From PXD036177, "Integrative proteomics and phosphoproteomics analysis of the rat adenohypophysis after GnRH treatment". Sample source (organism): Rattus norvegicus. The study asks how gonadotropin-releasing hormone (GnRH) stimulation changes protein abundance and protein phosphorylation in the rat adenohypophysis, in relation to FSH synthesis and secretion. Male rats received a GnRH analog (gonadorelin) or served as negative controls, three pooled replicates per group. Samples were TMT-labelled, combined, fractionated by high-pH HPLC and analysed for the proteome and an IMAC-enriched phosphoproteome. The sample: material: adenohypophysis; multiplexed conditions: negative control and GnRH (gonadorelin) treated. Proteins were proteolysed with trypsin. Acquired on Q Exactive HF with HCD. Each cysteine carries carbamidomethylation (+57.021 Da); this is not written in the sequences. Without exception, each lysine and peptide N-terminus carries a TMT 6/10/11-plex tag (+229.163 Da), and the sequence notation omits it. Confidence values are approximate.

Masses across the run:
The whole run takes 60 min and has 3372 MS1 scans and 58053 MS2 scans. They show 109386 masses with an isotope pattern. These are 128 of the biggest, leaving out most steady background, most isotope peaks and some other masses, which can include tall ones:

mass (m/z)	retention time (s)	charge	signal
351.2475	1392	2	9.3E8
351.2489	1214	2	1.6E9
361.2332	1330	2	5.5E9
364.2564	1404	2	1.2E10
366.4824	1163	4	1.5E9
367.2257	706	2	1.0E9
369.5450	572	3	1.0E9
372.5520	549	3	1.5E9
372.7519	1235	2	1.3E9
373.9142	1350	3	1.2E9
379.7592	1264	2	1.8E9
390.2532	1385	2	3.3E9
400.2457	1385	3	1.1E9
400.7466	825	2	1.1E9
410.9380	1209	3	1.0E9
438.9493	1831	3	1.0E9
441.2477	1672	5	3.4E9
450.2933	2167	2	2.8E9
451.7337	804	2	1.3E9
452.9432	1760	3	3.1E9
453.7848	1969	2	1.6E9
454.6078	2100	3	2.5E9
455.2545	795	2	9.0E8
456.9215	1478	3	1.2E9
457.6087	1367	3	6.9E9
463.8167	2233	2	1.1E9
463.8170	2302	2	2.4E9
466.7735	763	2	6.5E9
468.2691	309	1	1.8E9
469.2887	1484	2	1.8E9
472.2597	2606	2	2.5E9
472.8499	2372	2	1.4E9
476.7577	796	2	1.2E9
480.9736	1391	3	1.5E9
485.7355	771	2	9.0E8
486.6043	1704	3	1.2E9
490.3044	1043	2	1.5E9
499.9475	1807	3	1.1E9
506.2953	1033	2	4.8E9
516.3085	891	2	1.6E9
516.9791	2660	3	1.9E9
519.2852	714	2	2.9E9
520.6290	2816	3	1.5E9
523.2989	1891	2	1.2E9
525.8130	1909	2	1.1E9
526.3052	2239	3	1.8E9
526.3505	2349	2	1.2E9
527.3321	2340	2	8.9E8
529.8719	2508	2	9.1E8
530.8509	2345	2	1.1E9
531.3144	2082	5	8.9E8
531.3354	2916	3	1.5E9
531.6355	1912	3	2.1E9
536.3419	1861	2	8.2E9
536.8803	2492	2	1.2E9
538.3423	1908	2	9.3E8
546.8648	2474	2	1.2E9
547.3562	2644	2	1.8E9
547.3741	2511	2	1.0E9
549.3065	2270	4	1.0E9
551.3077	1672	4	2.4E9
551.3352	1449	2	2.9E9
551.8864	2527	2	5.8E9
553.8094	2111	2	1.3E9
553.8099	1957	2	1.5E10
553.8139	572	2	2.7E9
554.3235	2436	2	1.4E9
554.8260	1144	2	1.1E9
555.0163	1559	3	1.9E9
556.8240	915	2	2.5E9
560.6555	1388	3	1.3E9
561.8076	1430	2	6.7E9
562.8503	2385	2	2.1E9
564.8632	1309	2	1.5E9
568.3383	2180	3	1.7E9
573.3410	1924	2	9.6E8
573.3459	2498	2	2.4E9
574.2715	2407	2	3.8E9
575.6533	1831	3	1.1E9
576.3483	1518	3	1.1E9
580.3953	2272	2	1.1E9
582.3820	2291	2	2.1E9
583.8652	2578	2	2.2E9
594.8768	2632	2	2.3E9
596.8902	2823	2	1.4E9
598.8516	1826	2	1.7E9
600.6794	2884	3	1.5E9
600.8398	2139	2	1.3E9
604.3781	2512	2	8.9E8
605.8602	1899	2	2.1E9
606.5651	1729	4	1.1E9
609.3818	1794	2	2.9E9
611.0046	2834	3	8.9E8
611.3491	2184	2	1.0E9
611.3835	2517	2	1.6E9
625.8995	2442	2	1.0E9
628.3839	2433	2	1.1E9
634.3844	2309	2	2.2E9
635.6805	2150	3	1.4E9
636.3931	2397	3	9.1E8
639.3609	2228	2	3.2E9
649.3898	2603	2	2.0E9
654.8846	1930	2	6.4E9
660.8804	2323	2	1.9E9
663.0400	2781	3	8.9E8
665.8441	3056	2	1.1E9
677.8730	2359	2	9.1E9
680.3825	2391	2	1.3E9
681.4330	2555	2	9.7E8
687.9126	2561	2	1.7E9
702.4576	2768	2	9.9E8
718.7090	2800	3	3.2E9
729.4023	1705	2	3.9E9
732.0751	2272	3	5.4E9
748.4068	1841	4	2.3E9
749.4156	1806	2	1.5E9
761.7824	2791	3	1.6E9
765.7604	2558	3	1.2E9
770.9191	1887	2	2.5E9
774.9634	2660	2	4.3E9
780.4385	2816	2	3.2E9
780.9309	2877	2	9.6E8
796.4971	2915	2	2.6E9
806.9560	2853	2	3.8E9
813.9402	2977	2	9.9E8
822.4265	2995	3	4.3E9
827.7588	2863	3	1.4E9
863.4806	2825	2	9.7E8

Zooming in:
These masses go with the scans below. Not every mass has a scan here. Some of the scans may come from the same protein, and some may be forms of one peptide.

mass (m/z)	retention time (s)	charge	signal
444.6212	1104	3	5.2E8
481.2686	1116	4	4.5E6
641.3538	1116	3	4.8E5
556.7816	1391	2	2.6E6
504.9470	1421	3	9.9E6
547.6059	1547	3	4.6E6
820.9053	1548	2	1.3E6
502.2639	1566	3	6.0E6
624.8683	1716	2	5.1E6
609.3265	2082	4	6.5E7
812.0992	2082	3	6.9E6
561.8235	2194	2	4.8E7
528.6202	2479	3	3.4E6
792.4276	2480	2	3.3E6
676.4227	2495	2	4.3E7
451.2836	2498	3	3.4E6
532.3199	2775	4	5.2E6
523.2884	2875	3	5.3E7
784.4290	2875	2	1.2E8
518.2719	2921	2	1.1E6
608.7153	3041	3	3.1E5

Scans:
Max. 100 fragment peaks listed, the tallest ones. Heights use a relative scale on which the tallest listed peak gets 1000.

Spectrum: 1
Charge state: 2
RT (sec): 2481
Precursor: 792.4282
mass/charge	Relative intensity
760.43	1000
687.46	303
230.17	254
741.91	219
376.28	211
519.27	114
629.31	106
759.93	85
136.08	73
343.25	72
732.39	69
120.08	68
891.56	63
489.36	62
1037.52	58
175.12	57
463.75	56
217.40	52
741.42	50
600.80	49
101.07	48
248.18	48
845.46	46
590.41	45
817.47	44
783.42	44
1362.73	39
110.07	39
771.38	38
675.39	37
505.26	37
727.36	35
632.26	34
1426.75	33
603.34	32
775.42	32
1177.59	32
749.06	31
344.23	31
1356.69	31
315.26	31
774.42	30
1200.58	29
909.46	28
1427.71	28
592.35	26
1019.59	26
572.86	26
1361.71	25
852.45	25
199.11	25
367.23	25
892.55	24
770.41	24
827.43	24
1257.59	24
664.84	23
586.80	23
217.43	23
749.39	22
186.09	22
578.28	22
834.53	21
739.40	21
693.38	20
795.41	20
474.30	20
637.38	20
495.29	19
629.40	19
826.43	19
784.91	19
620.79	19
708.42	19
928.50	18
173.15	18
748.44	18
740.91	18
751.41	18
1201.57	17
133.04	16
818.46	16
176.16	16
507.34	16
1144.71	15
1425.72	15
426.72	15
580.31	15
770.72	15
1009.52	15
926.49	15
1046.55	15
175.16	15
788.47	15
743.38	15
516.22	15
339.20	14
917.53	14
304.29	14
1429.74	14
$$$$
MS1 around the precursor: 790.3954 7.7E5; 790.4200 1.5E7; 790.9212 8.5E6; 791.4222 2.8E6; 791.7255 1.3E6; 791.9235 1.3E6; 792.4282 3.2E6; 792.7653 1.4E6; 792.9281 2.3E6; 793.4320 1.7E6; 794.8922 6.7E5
Candidates:
1. LMEEIM[+15.9949]SEK | 90%
Protein: Probable ATP-dependent RNA helicase DDX5 (Ddx5, A0A8I6G4Y3)
Peak assignments:
230.17	intact tag
315.26	a(1)
343.25	b(1)
376.28	y(1)
474.30	b(2)
592.35	y(3)
603.34	b(3)
675.39	y(4)-CH4SO
732.39	b(4)
739.40	y(4)
760.43	p-CH4SO++
783.42	p-H2O++
788.47	y(5)-CH4SO
817.47	a(5)
845.46	b(5)
928.50	b(6)-CH4SO

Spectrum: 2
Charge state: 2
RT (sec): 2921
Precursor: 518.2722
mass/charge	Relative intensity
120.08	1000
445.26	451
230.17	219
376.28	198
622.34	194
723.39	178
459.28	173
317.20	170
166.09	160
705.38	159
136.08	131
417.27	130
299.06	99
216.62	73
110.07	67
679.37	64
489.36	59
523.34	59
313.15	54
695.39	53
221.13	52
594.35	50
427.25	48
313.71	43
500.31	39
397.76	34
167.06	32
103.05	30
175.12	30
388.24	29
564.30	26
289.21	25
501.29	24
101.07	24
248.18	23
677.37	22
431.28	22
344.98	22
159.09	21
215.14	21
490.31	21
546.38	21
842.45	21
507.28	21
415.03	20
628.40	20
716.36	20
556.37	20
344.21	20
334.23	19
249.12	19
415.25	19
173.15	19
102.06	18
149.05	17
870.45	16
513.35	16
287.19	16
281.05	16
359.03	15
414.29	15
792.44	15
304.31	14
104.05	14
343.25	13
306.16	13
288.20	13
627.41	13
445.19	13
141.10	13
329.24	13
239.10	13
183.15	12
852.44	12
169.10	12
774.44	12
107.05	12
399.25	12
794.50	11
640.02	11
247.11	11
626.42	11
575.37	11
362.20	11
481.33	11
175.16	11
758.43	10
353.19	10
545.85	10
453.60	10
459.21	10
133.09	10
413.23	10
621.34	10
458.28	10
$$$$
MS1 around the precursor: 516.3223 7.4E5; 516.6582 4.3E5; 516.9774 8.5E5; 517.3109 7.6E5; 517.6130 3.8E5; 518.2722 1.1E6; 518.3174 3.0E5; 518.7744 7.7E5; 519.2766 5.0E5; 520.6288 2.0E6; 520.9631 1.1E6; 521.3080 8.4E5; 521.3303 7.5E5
Candidates:
1. GTAYTFF | 95%
Protein: Probable ATP-dependent RNA helicase DDX5 (Ddx5, A0A8I6G4Y3)
Peak assignments:
120.08	Imm-F
136.08	Imm-Y
166.09	y(1)
221.13	int(TF-CO)
230.17	intact tag
249.12	int(TF)
287.19	b(1)
313.15	y(2)
388.24	b(2)
431.28	a(3)
459.28	b(3)
594.35	a(4)
622.34	b(4)
695.39	a(5)
705.38	b(5)-H2O
723.39	b(5)
852.44	b(6)-H2O
870.45	b(6)

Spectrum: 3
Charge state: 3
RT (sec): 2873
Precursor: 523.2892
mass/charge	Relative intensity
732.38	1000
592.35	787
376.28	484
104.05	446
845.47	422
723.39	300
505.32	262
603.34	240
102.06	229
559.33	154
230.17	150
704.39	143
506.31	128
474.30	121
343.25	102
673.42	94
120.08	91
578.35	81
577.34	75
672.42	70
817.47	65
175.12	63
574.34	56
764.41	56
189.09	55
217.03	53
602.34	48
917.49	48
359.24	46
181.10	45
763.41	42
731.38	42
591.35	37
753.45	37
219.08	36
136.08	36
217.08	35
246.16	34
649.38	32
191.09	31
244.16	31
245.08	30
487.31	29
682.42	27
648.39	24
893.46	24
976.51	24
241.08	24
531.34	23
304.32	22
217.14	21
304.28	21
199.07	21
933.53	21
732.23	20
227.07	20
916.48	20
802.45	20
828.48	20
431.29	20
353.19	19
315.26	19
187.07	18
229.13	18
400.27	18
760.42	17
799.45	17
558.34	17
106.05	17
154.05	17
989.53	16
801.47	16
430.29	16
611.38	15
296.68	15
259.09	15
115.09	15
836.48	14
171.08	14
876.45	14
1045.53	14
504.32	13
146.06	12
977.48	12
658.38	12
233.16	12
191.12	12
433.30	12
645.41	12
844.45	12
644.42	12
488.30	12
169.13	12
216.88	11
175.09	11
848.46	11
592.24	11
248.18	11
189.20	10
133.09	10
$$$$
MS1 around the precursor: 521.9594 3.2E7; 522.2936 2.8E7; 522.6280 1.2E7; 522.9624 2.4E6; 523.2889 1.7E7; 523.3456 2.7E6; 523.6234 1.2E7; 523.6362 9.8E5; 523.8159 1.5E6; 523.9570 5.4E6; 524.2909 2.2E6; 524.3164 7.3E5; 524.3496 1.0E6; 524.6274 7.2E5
Relative to scan 1, the neutral mass is about 16.00 Da lighter. The peaks in common include that scan's b(1), b(2), b(3), b(4), b(5), y(1) and y(3). Shifted by that mass: that scan's y(4) to 723.39.
Candidates:
1. LMEEIMSEK | 99%
Protein: Probable ATP-dependent RNA helicase DDX5 (Ddx5, A0A8I6G4Y3)
Peak assignments:
102.06	Imm-E
104.05	Imm-M
189.09	int(SE-CO)
191.09	int(MS-CO)
199.07	int(SE-H2O)
217.08	int(SE)
219.08	int(MS)
230.17	intact tag
241.08	int(EE-H2O)
244.16	y(2)-H2O++
259.09	int(EE)
296.68	y(3)++
315.26	a(1)
343.25	b(1)
353.19	y(4)-H2O++
376.28	y(1)
474.30	b(2)
487.31	y(2)-H2O
505.32	y(2)
574.34	y(3)-H2O
592.35	y(3)
603.34	b(3)
704.39	a(4)
723.39	y(4)
732.38	b(4)
817.47	a(5)
836.48	y(5)
845.47	b(5)
976.51	b(6)
1045.53	b(7)-H2O

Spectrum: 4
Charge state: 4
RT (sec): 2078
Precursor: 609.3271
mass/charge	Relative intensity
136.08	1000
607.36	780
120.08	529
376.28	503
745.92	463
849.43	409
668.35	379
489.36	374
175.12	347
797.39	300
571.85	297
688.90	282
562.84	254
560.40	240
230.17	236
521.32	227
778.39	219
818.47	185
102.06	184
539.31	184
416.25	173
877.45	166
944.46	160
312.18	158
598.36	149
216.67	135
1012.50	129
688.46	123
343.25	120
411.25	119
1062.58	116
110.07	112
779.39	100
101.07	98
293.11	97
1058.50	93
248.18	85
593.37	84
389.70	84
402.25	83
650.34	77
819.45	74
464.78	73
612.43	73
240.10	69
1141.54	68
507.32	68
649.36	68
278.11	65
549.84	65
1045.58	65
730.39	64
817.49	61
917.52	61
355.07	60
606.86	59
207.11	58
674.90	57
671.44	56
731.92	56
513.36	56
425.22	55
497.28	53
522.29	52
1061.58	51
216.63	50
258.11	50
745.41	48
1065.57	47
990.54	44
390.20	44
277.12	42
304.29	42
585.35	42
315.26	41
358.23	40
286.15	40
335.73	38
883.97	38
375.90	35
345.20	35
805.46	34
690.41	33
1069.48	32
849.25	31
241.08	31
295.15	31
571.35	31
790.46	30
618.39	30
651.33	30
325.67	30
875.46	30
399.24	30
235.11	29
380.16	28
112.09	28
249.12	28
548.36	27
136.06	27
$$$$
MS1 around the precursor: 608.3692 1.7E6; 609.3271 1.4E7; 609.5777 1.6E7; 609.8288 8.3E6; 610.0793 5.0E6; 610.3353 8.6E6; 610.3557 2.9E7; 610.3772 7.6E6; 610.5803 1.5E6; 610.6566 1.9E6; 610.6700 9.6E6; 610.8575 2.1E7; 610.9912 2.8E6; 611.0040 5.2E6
Candidates:
1. DKEPLTAYNFEEQVHR | 99%
Protein: Multiple inositol polyphosphate phosphatase 1 (Minpp1, O35217)
Peak assignments:
101.07	Imm-Q
102.06	Imm-E
110.07	Imm-H
112.09	Imm-R-NH3
120.08	Imm-F
136.08	Imm-Y
175.12	y(1)
207.11	int(AY-CO)
230.17	intact tag
235.11	int(AY)
240.10	int(EQ-H2O)
249.12	int(FE-CO)
258.11	int(EQ)
277.12	int(FE)
278.11	int(YN)
295.15	y(2)-NH3
312.18	y(2)
325.67	y(5)-H2O++
345.20	b(1)
390.20	y(6)-H2O++
411.25	y(3)
416.25	b(3)++
464.78	b(4)++
521.32	b(5)++
539.31	y(4)
562.84	b(6)-H2O++
571.85	b(6)++
598.36	b(7)-H2O++
607.36	b(7)++
650.34	y(5)-H2O
668.35	y(5)
688.90	b(8)++
745.92	b(9)++
779.39	y(6)-H2O
797.39	y(6)
819.45	b(10)++
875.46	b(11)-NH3++
883.97	b(11)++
944.46	y(7)
1058.50	y(8)

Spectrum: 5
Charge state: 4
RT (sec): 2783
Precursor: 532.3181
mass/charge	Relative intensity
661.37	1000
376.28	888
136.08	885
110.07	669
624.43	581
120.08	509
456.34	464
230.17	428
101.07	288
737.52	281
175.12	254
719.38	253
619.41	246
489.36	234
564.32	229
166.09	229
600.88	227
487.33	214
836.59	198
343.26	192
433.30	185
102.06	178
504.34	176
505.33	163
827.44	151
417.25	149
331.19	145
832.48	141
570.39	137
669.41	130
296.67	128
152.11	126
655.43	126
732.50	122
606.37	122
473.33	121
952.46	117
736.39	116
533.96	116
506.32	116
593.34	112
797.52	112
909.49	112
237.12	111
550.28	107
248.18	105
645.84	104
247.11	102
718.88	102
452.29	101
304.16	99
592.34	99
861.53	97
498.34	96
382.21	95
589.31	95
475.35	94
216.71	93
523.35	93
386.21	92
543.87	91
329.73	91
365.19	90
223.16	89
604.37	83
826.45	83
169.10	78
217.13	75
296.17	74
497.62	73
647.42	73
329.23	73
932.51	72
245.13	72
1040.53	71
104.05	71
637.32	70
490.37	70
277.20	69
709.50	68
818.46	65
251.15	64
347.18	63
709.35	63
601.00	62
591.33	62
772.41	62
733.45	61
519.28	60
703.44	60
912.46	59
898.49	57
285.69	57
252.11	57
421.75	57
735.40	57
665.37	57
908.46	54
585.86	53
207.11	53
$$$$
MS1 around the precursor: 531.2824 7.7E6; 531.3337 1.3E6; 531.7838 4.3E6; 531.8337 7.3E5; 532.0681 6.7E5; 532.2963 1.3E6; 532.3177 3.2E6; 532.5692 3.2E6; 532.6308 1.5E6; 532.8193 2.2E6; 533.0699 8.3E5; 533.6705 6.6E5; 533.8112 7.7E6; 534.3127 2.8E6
Candidates:
1. LLPAIVHINHQPFLER | 99%
Protein: Probable ATP-dependent RNA helicase DDX5 (Ddx5, A0A8I6G4Y3)
Peak assignments:
101.07	Imm-Q
102.06	Imm-E
110.07	Imm-H
120.08	Imm-F
175.12	y(1)
230.17	intact tag
304.16	y(2)
331.19	y(5)++
343.26	b(1)
365.19	int(HIN)
386.21	y(6)-H2O++
417.25	y(3)
456.34	b(2)
487.33	b(7)++
543.87	b(8)++
564.32	y(4)
624.43	b(4)
637.32	y(10)-NH3++
645.84	y(10)++
661.37	y(5)
669.41	b(10)++
733.45	b(11)++
737.52	b(5)
772.41	y(6)-NH3
827.44	y(14)-NH3++
836.59	b(6)
1040.53	y(8)

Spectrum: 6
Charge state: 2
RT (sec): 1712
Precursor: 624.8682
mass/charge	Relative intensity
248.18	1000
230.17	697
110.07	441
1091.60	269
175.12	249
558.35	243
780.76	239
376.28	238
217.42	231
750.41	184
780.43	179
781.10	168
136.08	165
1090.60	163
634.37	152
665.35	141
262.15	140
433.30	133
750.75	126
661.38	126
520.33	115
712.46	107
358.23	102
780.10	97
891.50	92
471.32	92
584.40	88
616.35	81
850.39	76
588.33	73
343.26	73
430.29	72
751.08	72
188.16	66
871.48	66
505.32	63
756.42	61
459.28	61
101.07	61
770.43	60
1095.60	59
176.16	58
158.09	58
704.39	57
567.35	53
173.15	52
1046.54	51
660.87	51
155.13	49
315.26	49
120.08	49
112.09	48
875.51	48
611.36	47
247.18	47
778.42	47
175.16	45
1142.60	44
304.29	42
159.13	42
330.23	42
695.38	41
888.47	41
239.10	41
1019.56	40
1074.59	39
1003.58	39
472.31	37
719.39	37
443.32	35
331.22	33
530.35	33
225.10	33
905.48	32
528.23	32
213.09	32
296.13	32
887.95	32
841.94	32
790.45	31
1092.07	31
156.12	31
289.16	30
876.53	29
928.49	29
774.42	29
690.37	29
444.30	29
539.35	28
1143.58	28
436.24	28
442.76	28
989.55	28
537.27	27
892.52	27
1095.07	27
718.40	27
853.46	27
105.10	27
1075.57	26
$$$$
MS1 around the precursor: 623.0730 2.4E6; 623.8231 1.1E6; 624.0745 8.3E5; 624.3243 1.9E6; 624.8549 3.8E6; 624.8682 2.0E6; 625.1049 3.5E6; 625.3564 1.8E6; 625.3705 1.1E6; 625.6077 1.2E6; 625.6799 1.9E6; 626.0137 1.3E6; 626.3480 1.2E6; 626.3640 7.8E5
Candidates:
1. QLLQYQAR | 90%
Protein: GRIP and coiled-coil domain-containing protein 1 (Gcc1, A6IEA5)
Peak assignments:
101.07	Imm-Q
112.09	Imm-R-NH3
136.08	Imm-Y
158.09	y(1)-NH3
175.12	y(1)
230.17	intact tag
330.23	a(1)
358.23	b(1)
443.32	a(2)
471.32	b(2)
537.27	y(4)
584.40	b(3)
616.35	p-NH3++
712.46	b(4)
778.42	y(6)
875.51	b(5)
891.50	y(7)
1003.58	b(6)

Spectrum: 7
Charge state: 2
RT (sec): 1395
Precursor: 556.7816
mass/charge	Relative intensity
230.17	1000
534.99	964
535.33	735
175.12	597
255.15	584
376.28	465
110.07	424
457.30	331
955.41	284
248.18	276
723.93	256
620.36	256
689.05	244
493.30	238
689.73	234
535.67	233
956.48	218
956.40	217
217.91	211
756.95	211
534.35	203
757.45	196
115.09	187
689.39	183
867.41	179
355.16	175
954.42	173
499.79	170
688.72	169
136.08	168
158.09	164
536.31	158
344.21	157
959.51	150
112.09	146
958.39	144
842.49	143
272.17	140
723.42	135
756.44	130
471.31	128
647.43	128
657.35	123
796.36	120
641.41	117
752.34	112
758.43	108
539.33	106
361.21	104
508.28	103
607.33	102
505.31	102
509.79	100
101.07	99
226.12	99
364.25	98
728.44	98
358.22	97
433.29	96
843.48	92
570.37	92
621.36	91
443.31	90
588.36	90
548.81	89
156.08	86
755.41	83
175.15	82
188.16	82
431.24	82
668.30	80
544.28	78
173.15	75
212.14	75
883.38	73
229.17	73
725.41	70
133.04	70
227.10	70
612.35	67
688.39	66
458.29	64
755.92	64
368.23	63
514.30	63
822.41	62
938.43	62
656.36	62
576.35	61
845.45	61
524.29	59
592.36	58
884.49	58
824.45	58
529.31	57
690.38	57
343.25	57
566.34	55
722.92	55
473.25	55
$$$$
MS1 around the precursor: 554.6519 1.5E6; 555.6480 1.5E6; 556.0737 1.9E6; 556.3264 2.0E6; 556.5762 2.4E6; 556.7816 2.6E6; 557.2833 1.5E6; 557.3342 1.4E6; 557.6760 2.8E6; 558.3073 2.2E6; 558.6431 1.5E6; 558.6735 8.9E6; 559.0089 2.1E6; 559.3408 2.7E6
Candidates:
1. MFCQAAR | 90%
Protein: Tripartite motif-containing 41 (Trim41, F1LMK2)
Peak assignments:
101.07	Imm-Q
133.04	Imm-C(cam)
158.09	y(1)-NH3
175.12	y(1)
361.21	b(1)
508.28	b(2)
668.30	b(3)
752.34	y(6)
796.36	b(4)
867.41	b(5)
938.43	b(6)

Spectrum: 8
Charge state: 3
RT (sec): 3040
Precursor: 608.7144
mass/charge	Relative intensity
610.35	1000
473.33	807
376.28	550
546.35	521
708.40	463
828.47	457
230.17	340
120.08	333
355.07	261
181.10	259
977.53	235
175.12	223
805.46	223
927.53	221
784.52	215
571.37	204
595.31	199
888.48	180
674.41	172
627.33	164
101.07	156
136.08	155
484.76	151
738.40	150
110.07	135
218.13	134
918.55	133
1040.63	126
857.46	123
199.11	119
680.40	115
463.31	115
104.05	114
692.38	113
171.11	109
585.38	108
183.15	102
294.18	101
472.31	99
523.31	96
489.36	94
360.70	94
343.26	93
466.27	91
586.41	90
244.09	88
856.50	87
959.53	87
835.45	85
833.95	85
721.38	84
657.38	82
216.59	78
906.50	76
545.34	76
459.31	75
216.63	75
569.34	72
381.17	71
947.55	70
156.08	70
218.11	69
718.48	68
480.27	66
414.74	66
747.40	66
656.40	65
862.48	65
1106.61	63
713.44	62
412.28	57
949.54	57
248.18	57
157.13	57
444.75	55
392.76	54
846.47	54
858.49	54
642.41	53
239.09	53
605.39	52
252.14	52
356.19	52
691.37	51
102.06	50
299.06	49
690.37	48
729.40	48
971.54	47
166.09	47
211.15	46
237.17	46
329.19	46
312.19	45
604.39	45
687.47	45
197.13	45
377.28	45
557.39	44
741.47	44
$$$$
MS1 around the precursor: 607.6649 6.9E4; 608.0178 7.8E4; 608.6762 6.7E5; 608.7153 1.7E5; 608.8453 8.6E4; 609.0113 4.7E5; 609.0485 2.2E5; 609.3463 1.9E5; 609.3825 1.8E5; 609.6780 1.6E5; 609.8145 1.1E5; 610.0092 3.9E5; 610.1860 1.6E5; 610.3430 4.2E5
Candidates:
1. EILQDVLPTLPK | 99%
Protein: SEC14-like lipid binding 4 (Sec14l4, D3ZUU8)
Peak assignments:
101.07	Imm-Q
102.06	Imm-E
230.17	intact tag
237.17	y(2)++
294.18	int(LPT-H2O)
312.19	int(LPT)
376.28	y(1)
392.76	y(5)++
473.33	y(2)
557.39	a(3)
585.38	b(3)
586.41	y(3)
687.47	y(4)
713.44	b(4)
784.52	y(5)
828.47	b(5)
927.53	b(6)
1040.63	b(7)

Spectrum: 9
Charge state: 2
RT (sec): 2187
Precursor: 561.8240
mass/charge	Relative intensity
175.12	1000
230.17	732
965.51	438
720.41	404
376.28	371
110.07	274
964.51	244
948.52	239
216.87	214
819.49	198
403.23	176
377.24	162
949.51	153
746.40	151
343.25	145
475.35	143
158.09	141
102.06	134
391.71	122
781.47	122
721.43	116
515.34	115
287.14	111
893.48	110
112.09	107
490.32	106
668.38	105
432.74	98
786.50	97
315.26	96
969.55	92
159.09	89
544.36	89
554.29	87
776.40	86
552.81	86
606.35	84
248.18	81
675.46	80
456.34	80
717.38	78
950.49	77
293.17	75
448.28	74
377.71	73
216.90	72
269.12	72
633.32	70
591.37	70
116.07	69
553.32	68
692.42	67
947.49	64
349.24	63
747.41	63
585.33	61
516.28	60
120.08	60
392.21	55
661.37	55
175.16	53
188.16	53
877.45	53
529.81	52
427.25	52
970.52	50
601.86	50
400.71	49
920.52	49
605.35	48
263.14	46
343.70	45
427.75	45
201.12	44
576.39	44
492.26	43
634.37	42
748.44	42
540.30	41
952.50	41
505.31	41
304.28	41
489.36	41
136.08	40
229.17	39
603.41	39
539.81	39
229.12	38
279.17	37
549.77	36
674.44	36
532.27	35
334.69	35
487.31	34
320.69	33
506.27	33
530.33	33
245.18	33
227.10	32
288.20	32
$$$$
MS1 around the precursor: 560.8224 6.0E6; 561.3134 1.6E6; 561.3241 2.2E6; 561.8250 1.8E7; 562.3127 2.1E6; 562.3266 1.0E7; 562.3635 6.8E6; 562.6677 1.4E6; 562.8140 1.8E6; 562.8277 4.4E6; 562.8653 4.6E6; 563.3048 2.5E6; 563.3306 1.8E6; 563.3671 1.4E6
Candidates:
1. FLTEVER | 99%
Protein: Multiple inositol polyphosphate phosphatase 1 (Minpp1, O35217)
Peak assignments:
102.06	Imm-E
112.09	Imm-R-NH3
120.08	Imm-F
158.09	y(1)-NH3
175.12	y(1)
230.17	intact tag
287.14	y(2)-NH3
349.24	a(1)
377.24	b(1)
403.23	y(3)
490.32	b(2)
532.27	y(4)
552.81	p-H2O++
591.37	b(3)
633.32	y(5)
692.42	a(4)
720.41	b(4)
746.40	y(6)
819.49	b(5)
920.52	a(6)
948.52	b(6)

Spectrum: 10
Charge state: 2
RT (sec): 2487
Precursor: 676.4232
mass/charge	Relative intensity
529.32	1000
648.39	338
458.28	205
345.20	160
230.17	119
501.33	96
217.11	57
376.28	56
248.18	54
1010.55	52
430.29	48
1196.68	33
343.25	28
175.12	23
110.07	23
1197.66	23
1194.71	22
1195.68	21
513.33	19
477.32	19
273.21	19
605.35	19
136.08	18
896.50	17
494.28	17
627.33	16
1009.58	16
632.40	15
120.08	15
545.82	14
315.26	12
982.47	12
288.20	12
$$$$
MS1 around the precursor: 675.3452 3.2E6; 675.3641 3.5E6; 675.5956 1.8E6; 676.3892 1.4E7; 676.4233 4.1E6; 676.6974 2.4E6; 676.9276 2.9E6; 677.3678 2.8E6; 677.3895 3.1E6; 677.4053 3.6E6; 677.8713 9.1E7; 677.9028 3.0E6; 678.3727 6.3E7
Candidates:
1. ILTFQGSK | 95%
Protein: Neuronal cell adhesion molecule (Nrcam, P97686)
Peak assignments:
120.08	Imm-F
230.17	intact tag
315.26	a(1)
343.25	b(1)
376.28	y(1)
648.39	y(4)
896.50	y(6)
1009.58	y(7)

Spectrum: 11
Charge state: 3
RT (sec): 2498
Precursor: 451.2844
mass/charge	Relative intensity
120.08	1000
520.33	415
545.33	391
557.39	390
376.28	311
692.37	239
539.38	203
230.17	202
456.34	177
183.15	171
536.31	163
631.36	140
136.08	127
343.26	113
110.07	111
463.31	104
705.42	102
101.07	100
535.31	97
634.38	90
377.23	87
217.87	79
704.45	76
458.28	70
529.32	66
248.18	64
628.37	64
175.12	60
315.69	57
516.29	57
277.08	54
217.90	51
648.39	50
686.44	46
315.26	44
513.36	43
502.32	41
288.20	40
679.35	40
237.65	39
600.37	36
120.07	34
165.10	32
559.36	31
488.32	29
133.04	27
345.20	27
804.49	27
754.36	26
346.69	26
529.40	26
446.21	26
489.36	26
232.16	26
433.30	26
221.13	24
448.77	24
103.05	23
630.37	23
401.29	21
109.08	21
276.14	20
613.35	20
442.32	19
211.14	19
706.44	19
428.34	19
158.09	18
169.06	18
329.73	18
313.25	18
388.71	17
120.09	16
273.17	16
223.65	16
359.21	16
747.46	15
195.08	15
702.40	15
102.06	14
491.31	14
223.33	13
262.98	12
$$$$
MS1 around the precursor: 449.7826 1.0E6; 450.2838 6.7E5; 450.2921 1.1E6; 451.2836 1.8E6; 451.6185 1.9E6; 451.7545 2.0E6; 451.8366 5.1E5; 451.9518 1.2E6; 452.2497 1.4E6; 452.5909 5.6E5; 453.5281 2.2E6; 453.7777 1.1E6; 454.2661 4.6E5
Same neutral mass as scan 10, in a different charge state and at about the same time. Shared peaks include that scan's b(1), y(1) and y(4).
Candidates:
1. ILTFQGSK | 99%
Protein: Neuronal cell adhesion molecule (Nrcam, P97686)
Peak assignments:
101.07	Imm-Q
120.08	Imm-F
230.17	intact tag
232.16	y(2)++
276.14	int(FQ)
315.26	a(1)
315.69	y(4)-H2O++
343.26	b(1)
376.28	y(1)
428.34	a(2)
456.34	b(2)
463.31	y(2)
502.32	y(3)-H2O
520.33	y(3)
539.38	b(3)-H2O
557.39	b(3)
631.36	y(4)-NH3
648.39	y(4)
686.44	b(4)-H2O
704.45	b(4)

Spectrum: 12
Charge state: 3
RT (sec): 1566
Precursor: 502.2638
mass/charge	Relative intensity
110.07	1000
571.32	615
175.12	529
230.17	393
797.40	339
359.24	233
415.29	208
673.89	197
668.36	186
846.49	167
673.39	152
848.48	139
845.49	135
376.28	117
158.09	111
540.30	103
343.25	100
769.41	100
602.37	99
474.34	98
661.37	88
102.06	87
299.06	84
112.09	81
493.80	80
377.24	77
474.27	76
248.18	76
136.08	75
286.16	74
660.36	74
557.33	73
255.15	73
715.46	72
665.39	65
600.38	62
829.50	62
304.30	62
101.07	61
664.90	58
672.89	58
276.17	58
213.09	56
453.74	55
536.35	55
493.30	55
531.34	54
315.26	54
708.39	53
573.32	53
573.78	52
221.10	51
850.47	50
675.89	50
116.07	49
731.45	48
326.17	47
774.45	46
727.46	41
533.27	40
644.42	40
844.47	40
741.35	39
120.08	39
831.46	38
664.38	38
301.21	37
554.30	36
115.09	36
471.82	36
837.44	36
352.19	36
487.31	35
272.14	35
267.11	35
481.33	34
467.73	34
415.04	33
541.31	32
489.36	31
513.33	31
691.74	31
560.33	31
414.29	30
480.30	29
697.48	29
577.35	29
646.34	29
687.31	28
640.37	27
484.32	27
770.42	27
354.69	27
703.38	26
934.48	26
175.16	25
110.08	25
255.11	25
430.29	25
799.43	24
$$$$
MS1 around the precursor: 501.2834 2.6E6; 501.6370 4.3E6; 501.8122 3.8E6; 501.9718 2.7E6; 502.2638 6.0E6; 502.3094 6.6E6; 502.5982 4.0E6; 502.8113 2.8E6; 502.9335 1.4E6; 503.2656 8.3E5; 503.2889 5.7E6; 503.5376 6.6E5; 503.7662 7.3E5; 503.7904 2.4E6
Candidates:
1. FYQEHPDLAR | 99%
Protein: Probable ATP-dependent RNA helicase DDX5 (Ddx5, A0A8I6G4Y3)
Peak assignments:
101.07	Imm-Q
102.06	Imm-E
110.07	Imm-H
112.09	Imm-R-NH3
120.08	Imm-F
136.08	Imm-Y
158.09	y(1)-NH3
175.12	y(1)
213.09	int(PD)
230.17	intact tag
267.11	int(EH)
286.16	y(5)++
326.17	int(PDL)
354.69	y(6)++
359.24	y(3)
377.24	b(1)
467.73	b(5)++
474.27	y(4)
540.30	b(2)
554.30	y(5)-NH3
571.32	y(5)
573.78	b(7)++
640.37	a(3)
668.36	b(3)
769.41	a(4)
797.40	b(4)

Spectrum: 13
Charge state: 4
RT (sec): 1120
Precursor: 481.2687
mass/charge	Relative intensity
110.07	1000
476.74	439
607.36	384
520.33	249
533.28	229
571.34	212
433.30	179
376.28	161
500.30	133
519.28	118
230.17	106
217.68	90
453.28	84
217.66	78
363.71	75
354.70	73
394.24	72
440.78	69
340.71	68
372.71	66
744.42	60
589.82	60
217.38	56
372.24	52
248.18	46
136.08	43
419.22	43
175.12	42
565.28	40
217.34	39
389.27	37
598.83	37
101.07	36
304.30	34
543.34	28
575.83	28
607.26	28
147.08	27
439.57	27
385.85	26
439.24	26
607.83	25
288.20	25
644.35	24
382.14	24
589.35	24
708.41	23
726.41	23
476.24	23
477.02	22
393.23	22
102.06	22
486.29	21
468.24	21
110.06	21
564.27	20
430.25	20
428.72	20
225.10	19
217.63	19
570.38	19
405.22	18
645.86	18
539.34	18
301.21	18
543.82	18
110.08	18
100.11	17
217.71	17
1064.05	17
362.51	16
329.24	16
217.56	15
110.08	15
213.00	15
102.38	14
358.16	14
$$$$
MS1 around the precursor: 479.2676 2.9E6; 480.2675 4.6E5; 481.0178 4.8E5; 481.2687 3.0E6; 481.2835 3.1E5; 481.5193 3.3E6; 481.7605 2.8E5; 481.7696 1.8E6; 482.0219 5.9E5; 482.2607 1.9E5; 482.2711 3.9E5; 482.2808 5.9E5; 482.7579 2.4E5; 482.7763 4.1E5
Candidates:
1. AAQAHEDIIHSSGK | 99%
Protein: Quinone oxidoreductase (Cryz, Q6AYT0)
Peak assignments:
101.07	Imm-Q
102.06	Imm-E
110.07	Imm-H
225.10	int(HS)
230.17	intact tag
301.21	b(1)
354.70	b(5)++
363.71	y(5)-H2O++
372.24	b(2)
372.71	y(5)++
376.28	y(1)
382.14	int(HED)
419.22	b(6)++
433.30	y(2)
439.24	b(10)+++
476.74	b(7)++
477.02	p-NH3++++
500.30	b(3)
520.33	y(3)
533.28	b(8)++
543.34	a(4)
571.34	b(4)
589.35	y(4)-H2O
589.82	b(9)++
598.83	y(9)-H2O++
607.36	y(4)
607.83	y(9)++
708.41	b(5)
726.41	y(5)-H2O
744.42	y(5)

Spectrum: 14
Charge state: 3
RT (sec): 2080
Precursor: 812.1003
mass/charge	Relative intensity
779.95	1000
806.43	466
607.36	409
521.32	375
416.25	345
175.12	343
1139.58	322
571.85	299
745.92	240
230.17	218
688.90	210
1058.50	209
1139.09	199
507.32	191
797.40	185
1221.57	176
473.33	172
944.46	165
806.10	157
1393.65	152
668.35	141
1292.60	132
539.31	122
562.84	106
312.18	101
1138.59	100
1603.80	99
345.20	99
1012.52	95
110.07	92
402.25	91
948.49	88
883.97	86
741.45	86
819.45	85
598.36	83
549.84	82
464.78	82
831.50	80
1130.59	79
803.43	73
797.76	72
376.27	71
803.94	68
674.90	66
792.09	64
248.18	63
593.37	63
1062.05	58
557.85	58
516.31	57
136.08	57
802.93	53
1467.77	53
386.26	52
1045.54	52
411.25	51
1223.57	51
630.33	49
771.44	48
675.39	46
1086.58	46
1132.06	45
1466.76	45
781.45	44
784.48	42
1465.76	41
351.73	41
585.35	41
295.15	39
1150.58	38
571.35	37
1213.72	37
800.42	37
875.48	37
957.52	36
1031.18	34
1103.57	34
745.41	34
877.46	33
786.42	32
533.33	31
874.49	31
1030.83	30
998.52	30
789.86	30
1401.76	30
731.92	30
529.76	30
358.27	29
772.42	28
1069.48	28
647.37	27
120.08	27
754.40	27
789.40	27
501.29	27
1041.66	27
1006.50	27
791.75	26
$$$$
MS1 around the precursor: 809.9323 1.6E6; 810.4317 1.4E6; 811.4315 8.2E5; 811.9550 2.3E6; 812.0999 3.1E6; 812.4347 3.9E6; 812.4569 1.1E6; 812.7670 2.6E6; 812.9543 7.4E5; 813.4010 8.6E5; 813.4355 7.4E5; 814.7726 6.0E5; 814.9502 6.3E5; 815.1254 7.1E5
Same neutral mass as scan 4, in a different charge state and at about the same time. Shared peaks include that scan's y(1), y(2), y(3), y(4), y(5), y(6), y(7) and y(8).
Candidates:
1. DKEPLTAYNFEEQVHR | 99%
Protein: Multiple inositol polyphosphate phosphatase 1 (Minpp1, O35217)
Peak assignments:
110.07	Imm-H
120.08	Imm-F
136.08	Imm-Y
175.12	y(1)
230.17	intact tag
295.15	y(2)-NH3
312.18	y(2)
345.20	b(1)
351.73	b(2)++
411.25	y(3)
416.25	b(3)++
464.78	b(4)++
521.32	b(5)++
529.76	y(8)++
539.31	y(4)
562.84	b(6)-H2O++
571.85	b(6)++
598.36	b(7)-H2O++
607.36	b(7)++
668.35	y(5)
688.90	b(8)++
745.92	b(9)++
797.40	y(6)
806.10	p-H2O+++
806.43	p-NH3+++
819.45	b(10)++
831.50	b(3)
883.97	b(11)++
944.46	y(7)
948.49	b(12)++
1012.52	b(13)++
1045.54	y(15)++
1058.50	y(8)
1062.05	b(14)++
1130.59	b(15)++
1213.72	b(7)
1221.57	y(9)
1292.60	y(10)
1393.65	y(11)
1603.80	y(13)
Likely interfering peptide: GVFNVQM[+15.9949]EPK/2 at m/z 811.95, with y(1) 376.27, b(2) 386.26, y(2) 473.33, b(3) 533.33, b(4) 647.37, b(6) 874.49, y(5) 877.46, b(8) 1150.58

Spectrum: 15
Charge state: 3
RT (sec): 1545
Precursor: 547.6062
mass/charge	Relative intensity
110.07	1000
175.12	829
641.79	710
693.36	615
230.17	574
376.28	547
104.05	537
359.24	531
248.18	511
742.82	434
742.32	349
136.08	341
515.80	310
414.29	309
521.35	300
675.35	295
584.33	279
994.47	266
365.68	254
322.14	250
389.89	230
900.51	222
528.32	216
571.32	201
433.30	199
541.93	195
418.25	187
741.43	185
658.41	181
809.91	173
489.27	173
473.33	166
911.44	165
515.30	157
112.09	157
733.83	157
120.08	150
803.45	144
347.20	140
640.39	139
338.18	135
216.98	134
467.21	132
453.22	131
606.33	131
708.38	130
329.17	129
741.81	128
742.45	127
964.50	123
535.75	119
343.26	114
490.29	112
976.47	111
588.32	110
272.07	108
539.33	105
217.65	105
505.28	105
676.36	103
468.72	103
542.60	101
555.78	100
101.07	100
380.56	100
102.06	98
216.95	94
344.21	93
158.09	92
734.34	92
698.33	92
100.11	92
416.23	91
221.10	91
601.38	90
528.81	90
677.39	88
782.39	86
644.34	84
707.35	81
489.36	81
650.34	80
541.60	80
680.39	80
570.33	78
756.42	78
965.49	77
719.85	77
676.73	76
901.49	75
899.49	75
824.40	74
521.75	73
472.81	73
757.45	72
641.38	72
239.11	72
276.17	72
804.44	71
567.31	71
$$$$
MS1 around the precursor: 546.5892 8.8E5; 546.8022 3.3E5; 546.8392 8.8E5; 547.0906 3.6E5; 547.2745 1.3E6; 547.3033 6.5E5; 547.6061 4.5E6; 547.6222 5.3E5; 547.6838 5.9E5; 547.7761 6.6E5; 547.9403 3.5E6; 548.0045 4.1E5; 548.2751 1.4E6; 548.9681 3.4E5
Compared with scan 12, the neutral mass is about 136.03 Da heavier. Shared peaks include scan 12's y(1), y(3) and y(5). Moved by the same mass, divided by the ion's charge: that scan's b(5)++ to 535.75 (b(6)++ here), b(7)++ to 641.79 (b(8)++ here).
Candidates:
1. NFYQEHPDLAR with a sodium ion in place of a proton (+21.982 Da) (unlocalised) | 90%
Protein: Probable ATP-dependent RNA helicase DDX5 (Ddx5, A0A8I6G4Y3)
Peak assignments:
101.07	Imm-Q
110.07	Imm-H
112.09	Imm-R-NH3
120.08	Imm-F
136.08	Imm-Y
158.09	y(1)-NH3
175.12	y(1)
230.17	intact tag
344.21	b(1)
359.24	y(3)
535.75	b(6)++
541.60	p-H2O+++
541.93	p-NH3+++
571.32	y(5)
641.79	b(8)++
698.33	b(9)++
708.38	y(6)
782.39	b(4)

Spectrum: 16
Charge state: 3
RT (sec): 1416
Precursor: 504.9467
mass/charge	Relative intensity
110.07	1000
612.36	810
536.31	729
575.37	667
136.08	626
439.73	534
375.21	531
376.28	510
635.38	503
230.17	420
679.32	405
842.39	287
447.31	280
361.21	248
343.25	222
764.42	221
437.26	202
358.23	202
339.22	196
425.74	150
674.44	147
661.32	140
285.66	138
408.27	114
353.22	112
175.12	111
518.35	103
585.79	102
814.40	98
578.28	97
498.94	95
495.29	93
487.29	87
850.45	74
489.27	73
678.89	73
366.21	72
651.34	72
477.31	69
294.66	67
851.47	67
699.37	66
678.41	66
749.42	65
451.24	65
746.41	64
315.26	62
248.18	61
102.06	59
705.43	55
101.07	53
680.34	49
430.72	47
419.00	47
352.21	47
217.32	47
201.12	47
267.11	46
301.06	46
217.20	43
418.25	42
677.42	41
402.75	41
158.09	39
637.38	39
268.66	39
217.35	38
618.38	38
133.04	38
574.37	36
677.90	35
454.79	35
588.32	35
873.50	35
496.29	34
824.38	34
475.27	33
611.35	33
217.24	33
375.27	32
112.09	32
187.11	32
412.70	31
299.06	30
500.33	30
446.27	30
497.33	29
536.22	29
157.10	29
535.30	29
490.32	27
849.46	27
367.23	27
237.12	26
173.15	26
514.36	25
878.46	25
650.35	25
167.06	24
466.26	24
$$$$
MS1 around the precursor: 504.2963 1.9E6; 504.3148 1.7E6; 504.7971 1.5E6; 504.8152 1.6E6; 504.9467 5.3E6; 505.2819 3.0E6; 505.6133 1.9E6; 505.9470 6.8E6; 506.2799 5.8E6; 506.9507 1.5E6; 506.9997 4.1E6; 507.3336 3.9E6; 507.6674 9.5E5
Candidates:
1. LPGDHEVCK | 99%
Protein: Inositol polyphosphate-5-phosphatase F (Inpp5f, A0A8I5ZLP4)
Peak assignments:
102.06	Imm-E
110.07	Imm-H
133.04	Imm-C(cam)
230.17	intact tag
267.11	int(HE)
268.66	y(2)++
315.26	a(1)
343.25	b(1)
366.21	b(5)-H2O++
375.21	b(5)++
376.28	y(1)
430.72	b(6)-H2O++
439.73	b(6)++
451.24	y(5)++
489.27	b(7)++
497.33	b(3)
498.94	p-H2O+++
536.31	y(2)
585.79	y(8)++
612.36	b(4)
635.38	y(3)
746.41	y(4)-H2O
749.42	b(5)
764.42	y(4)
878.46	b(6)

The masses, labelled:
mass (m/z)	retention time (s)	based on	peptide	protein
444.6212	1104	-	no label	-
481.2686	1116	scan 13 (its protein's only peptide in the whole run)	AAQAHEDIIHSSGK	Cryz (rests on one peptide)
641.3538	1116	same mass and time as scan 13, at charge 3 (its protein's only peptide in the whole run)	AAQAHEDIIHSSGK	Cryz (rests on one peptide)
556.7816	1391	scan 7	MFCQAAR	Trim41
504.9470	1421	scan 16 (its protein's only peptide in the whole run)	LPGDHEVCK	Inpp5f (rests on one peptide)
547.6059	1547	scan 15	NFYQEHPDLAR, carrying a sodium ion in place of a proton (+21.982 Da) at an undetermined site	Ddx5
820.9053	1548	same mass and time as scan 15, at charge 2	NFYQEHPDLAR, carrying a sodium ion in place of a proton (+21.982 Da) at an undetermined site	Ddx5
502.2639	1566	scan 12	FYQEHPDLAR	Ddx5
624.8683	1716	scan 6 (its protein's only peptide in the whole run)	QLLQYQAR	Gcc1 (rests on one peptide)
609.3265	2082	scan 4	DKEPLTAYNFEEQVHR	Minpp1
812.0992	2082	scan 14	DKEPLTAYNFEEQVHR	Minpp1
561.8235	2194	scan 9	FLTEVER	Minpp1
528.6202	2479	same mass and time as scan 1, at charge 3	LMEEIM[+15.9949]SEK	Ddx5
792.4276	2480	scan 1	LMEEIM[+15.9949]SEK	Ddx5
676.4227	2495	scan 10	ILTFQGSK	Nrcam
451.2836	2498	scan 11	ILTFQGSK	Nrcam
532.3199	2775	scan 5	LLPAIVHINHQPFLER	Ddx5
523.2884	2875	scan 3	LMEEIMSEK	Ddx5
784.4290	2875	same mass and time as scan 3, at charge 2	LMEEIMSEK	Ddx5
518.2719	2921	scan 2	GTAYTFF	Ddx5
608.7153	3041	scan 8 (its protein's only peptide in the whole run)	EILQDVLPTLPK	Sec14l4 (rests on one peptide)

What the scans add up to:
- Scans 1, 2, 3, 5, 12 and 15: 5 peptides of Probable ATP-dependent RNA helicase DDX5 (Ddx5, A0A8I6G4Y3). These scans cover residues 59-69, 151-166, 334-342 and 441-447 of its 617 residues.
- Scans 4, 9 and 14: 2 peptides of Multiple inositol polyphosphate phosphatase 1 (Minpp1, O35217). These scans cover residues 229-235 and 380-395 of its 481 residues.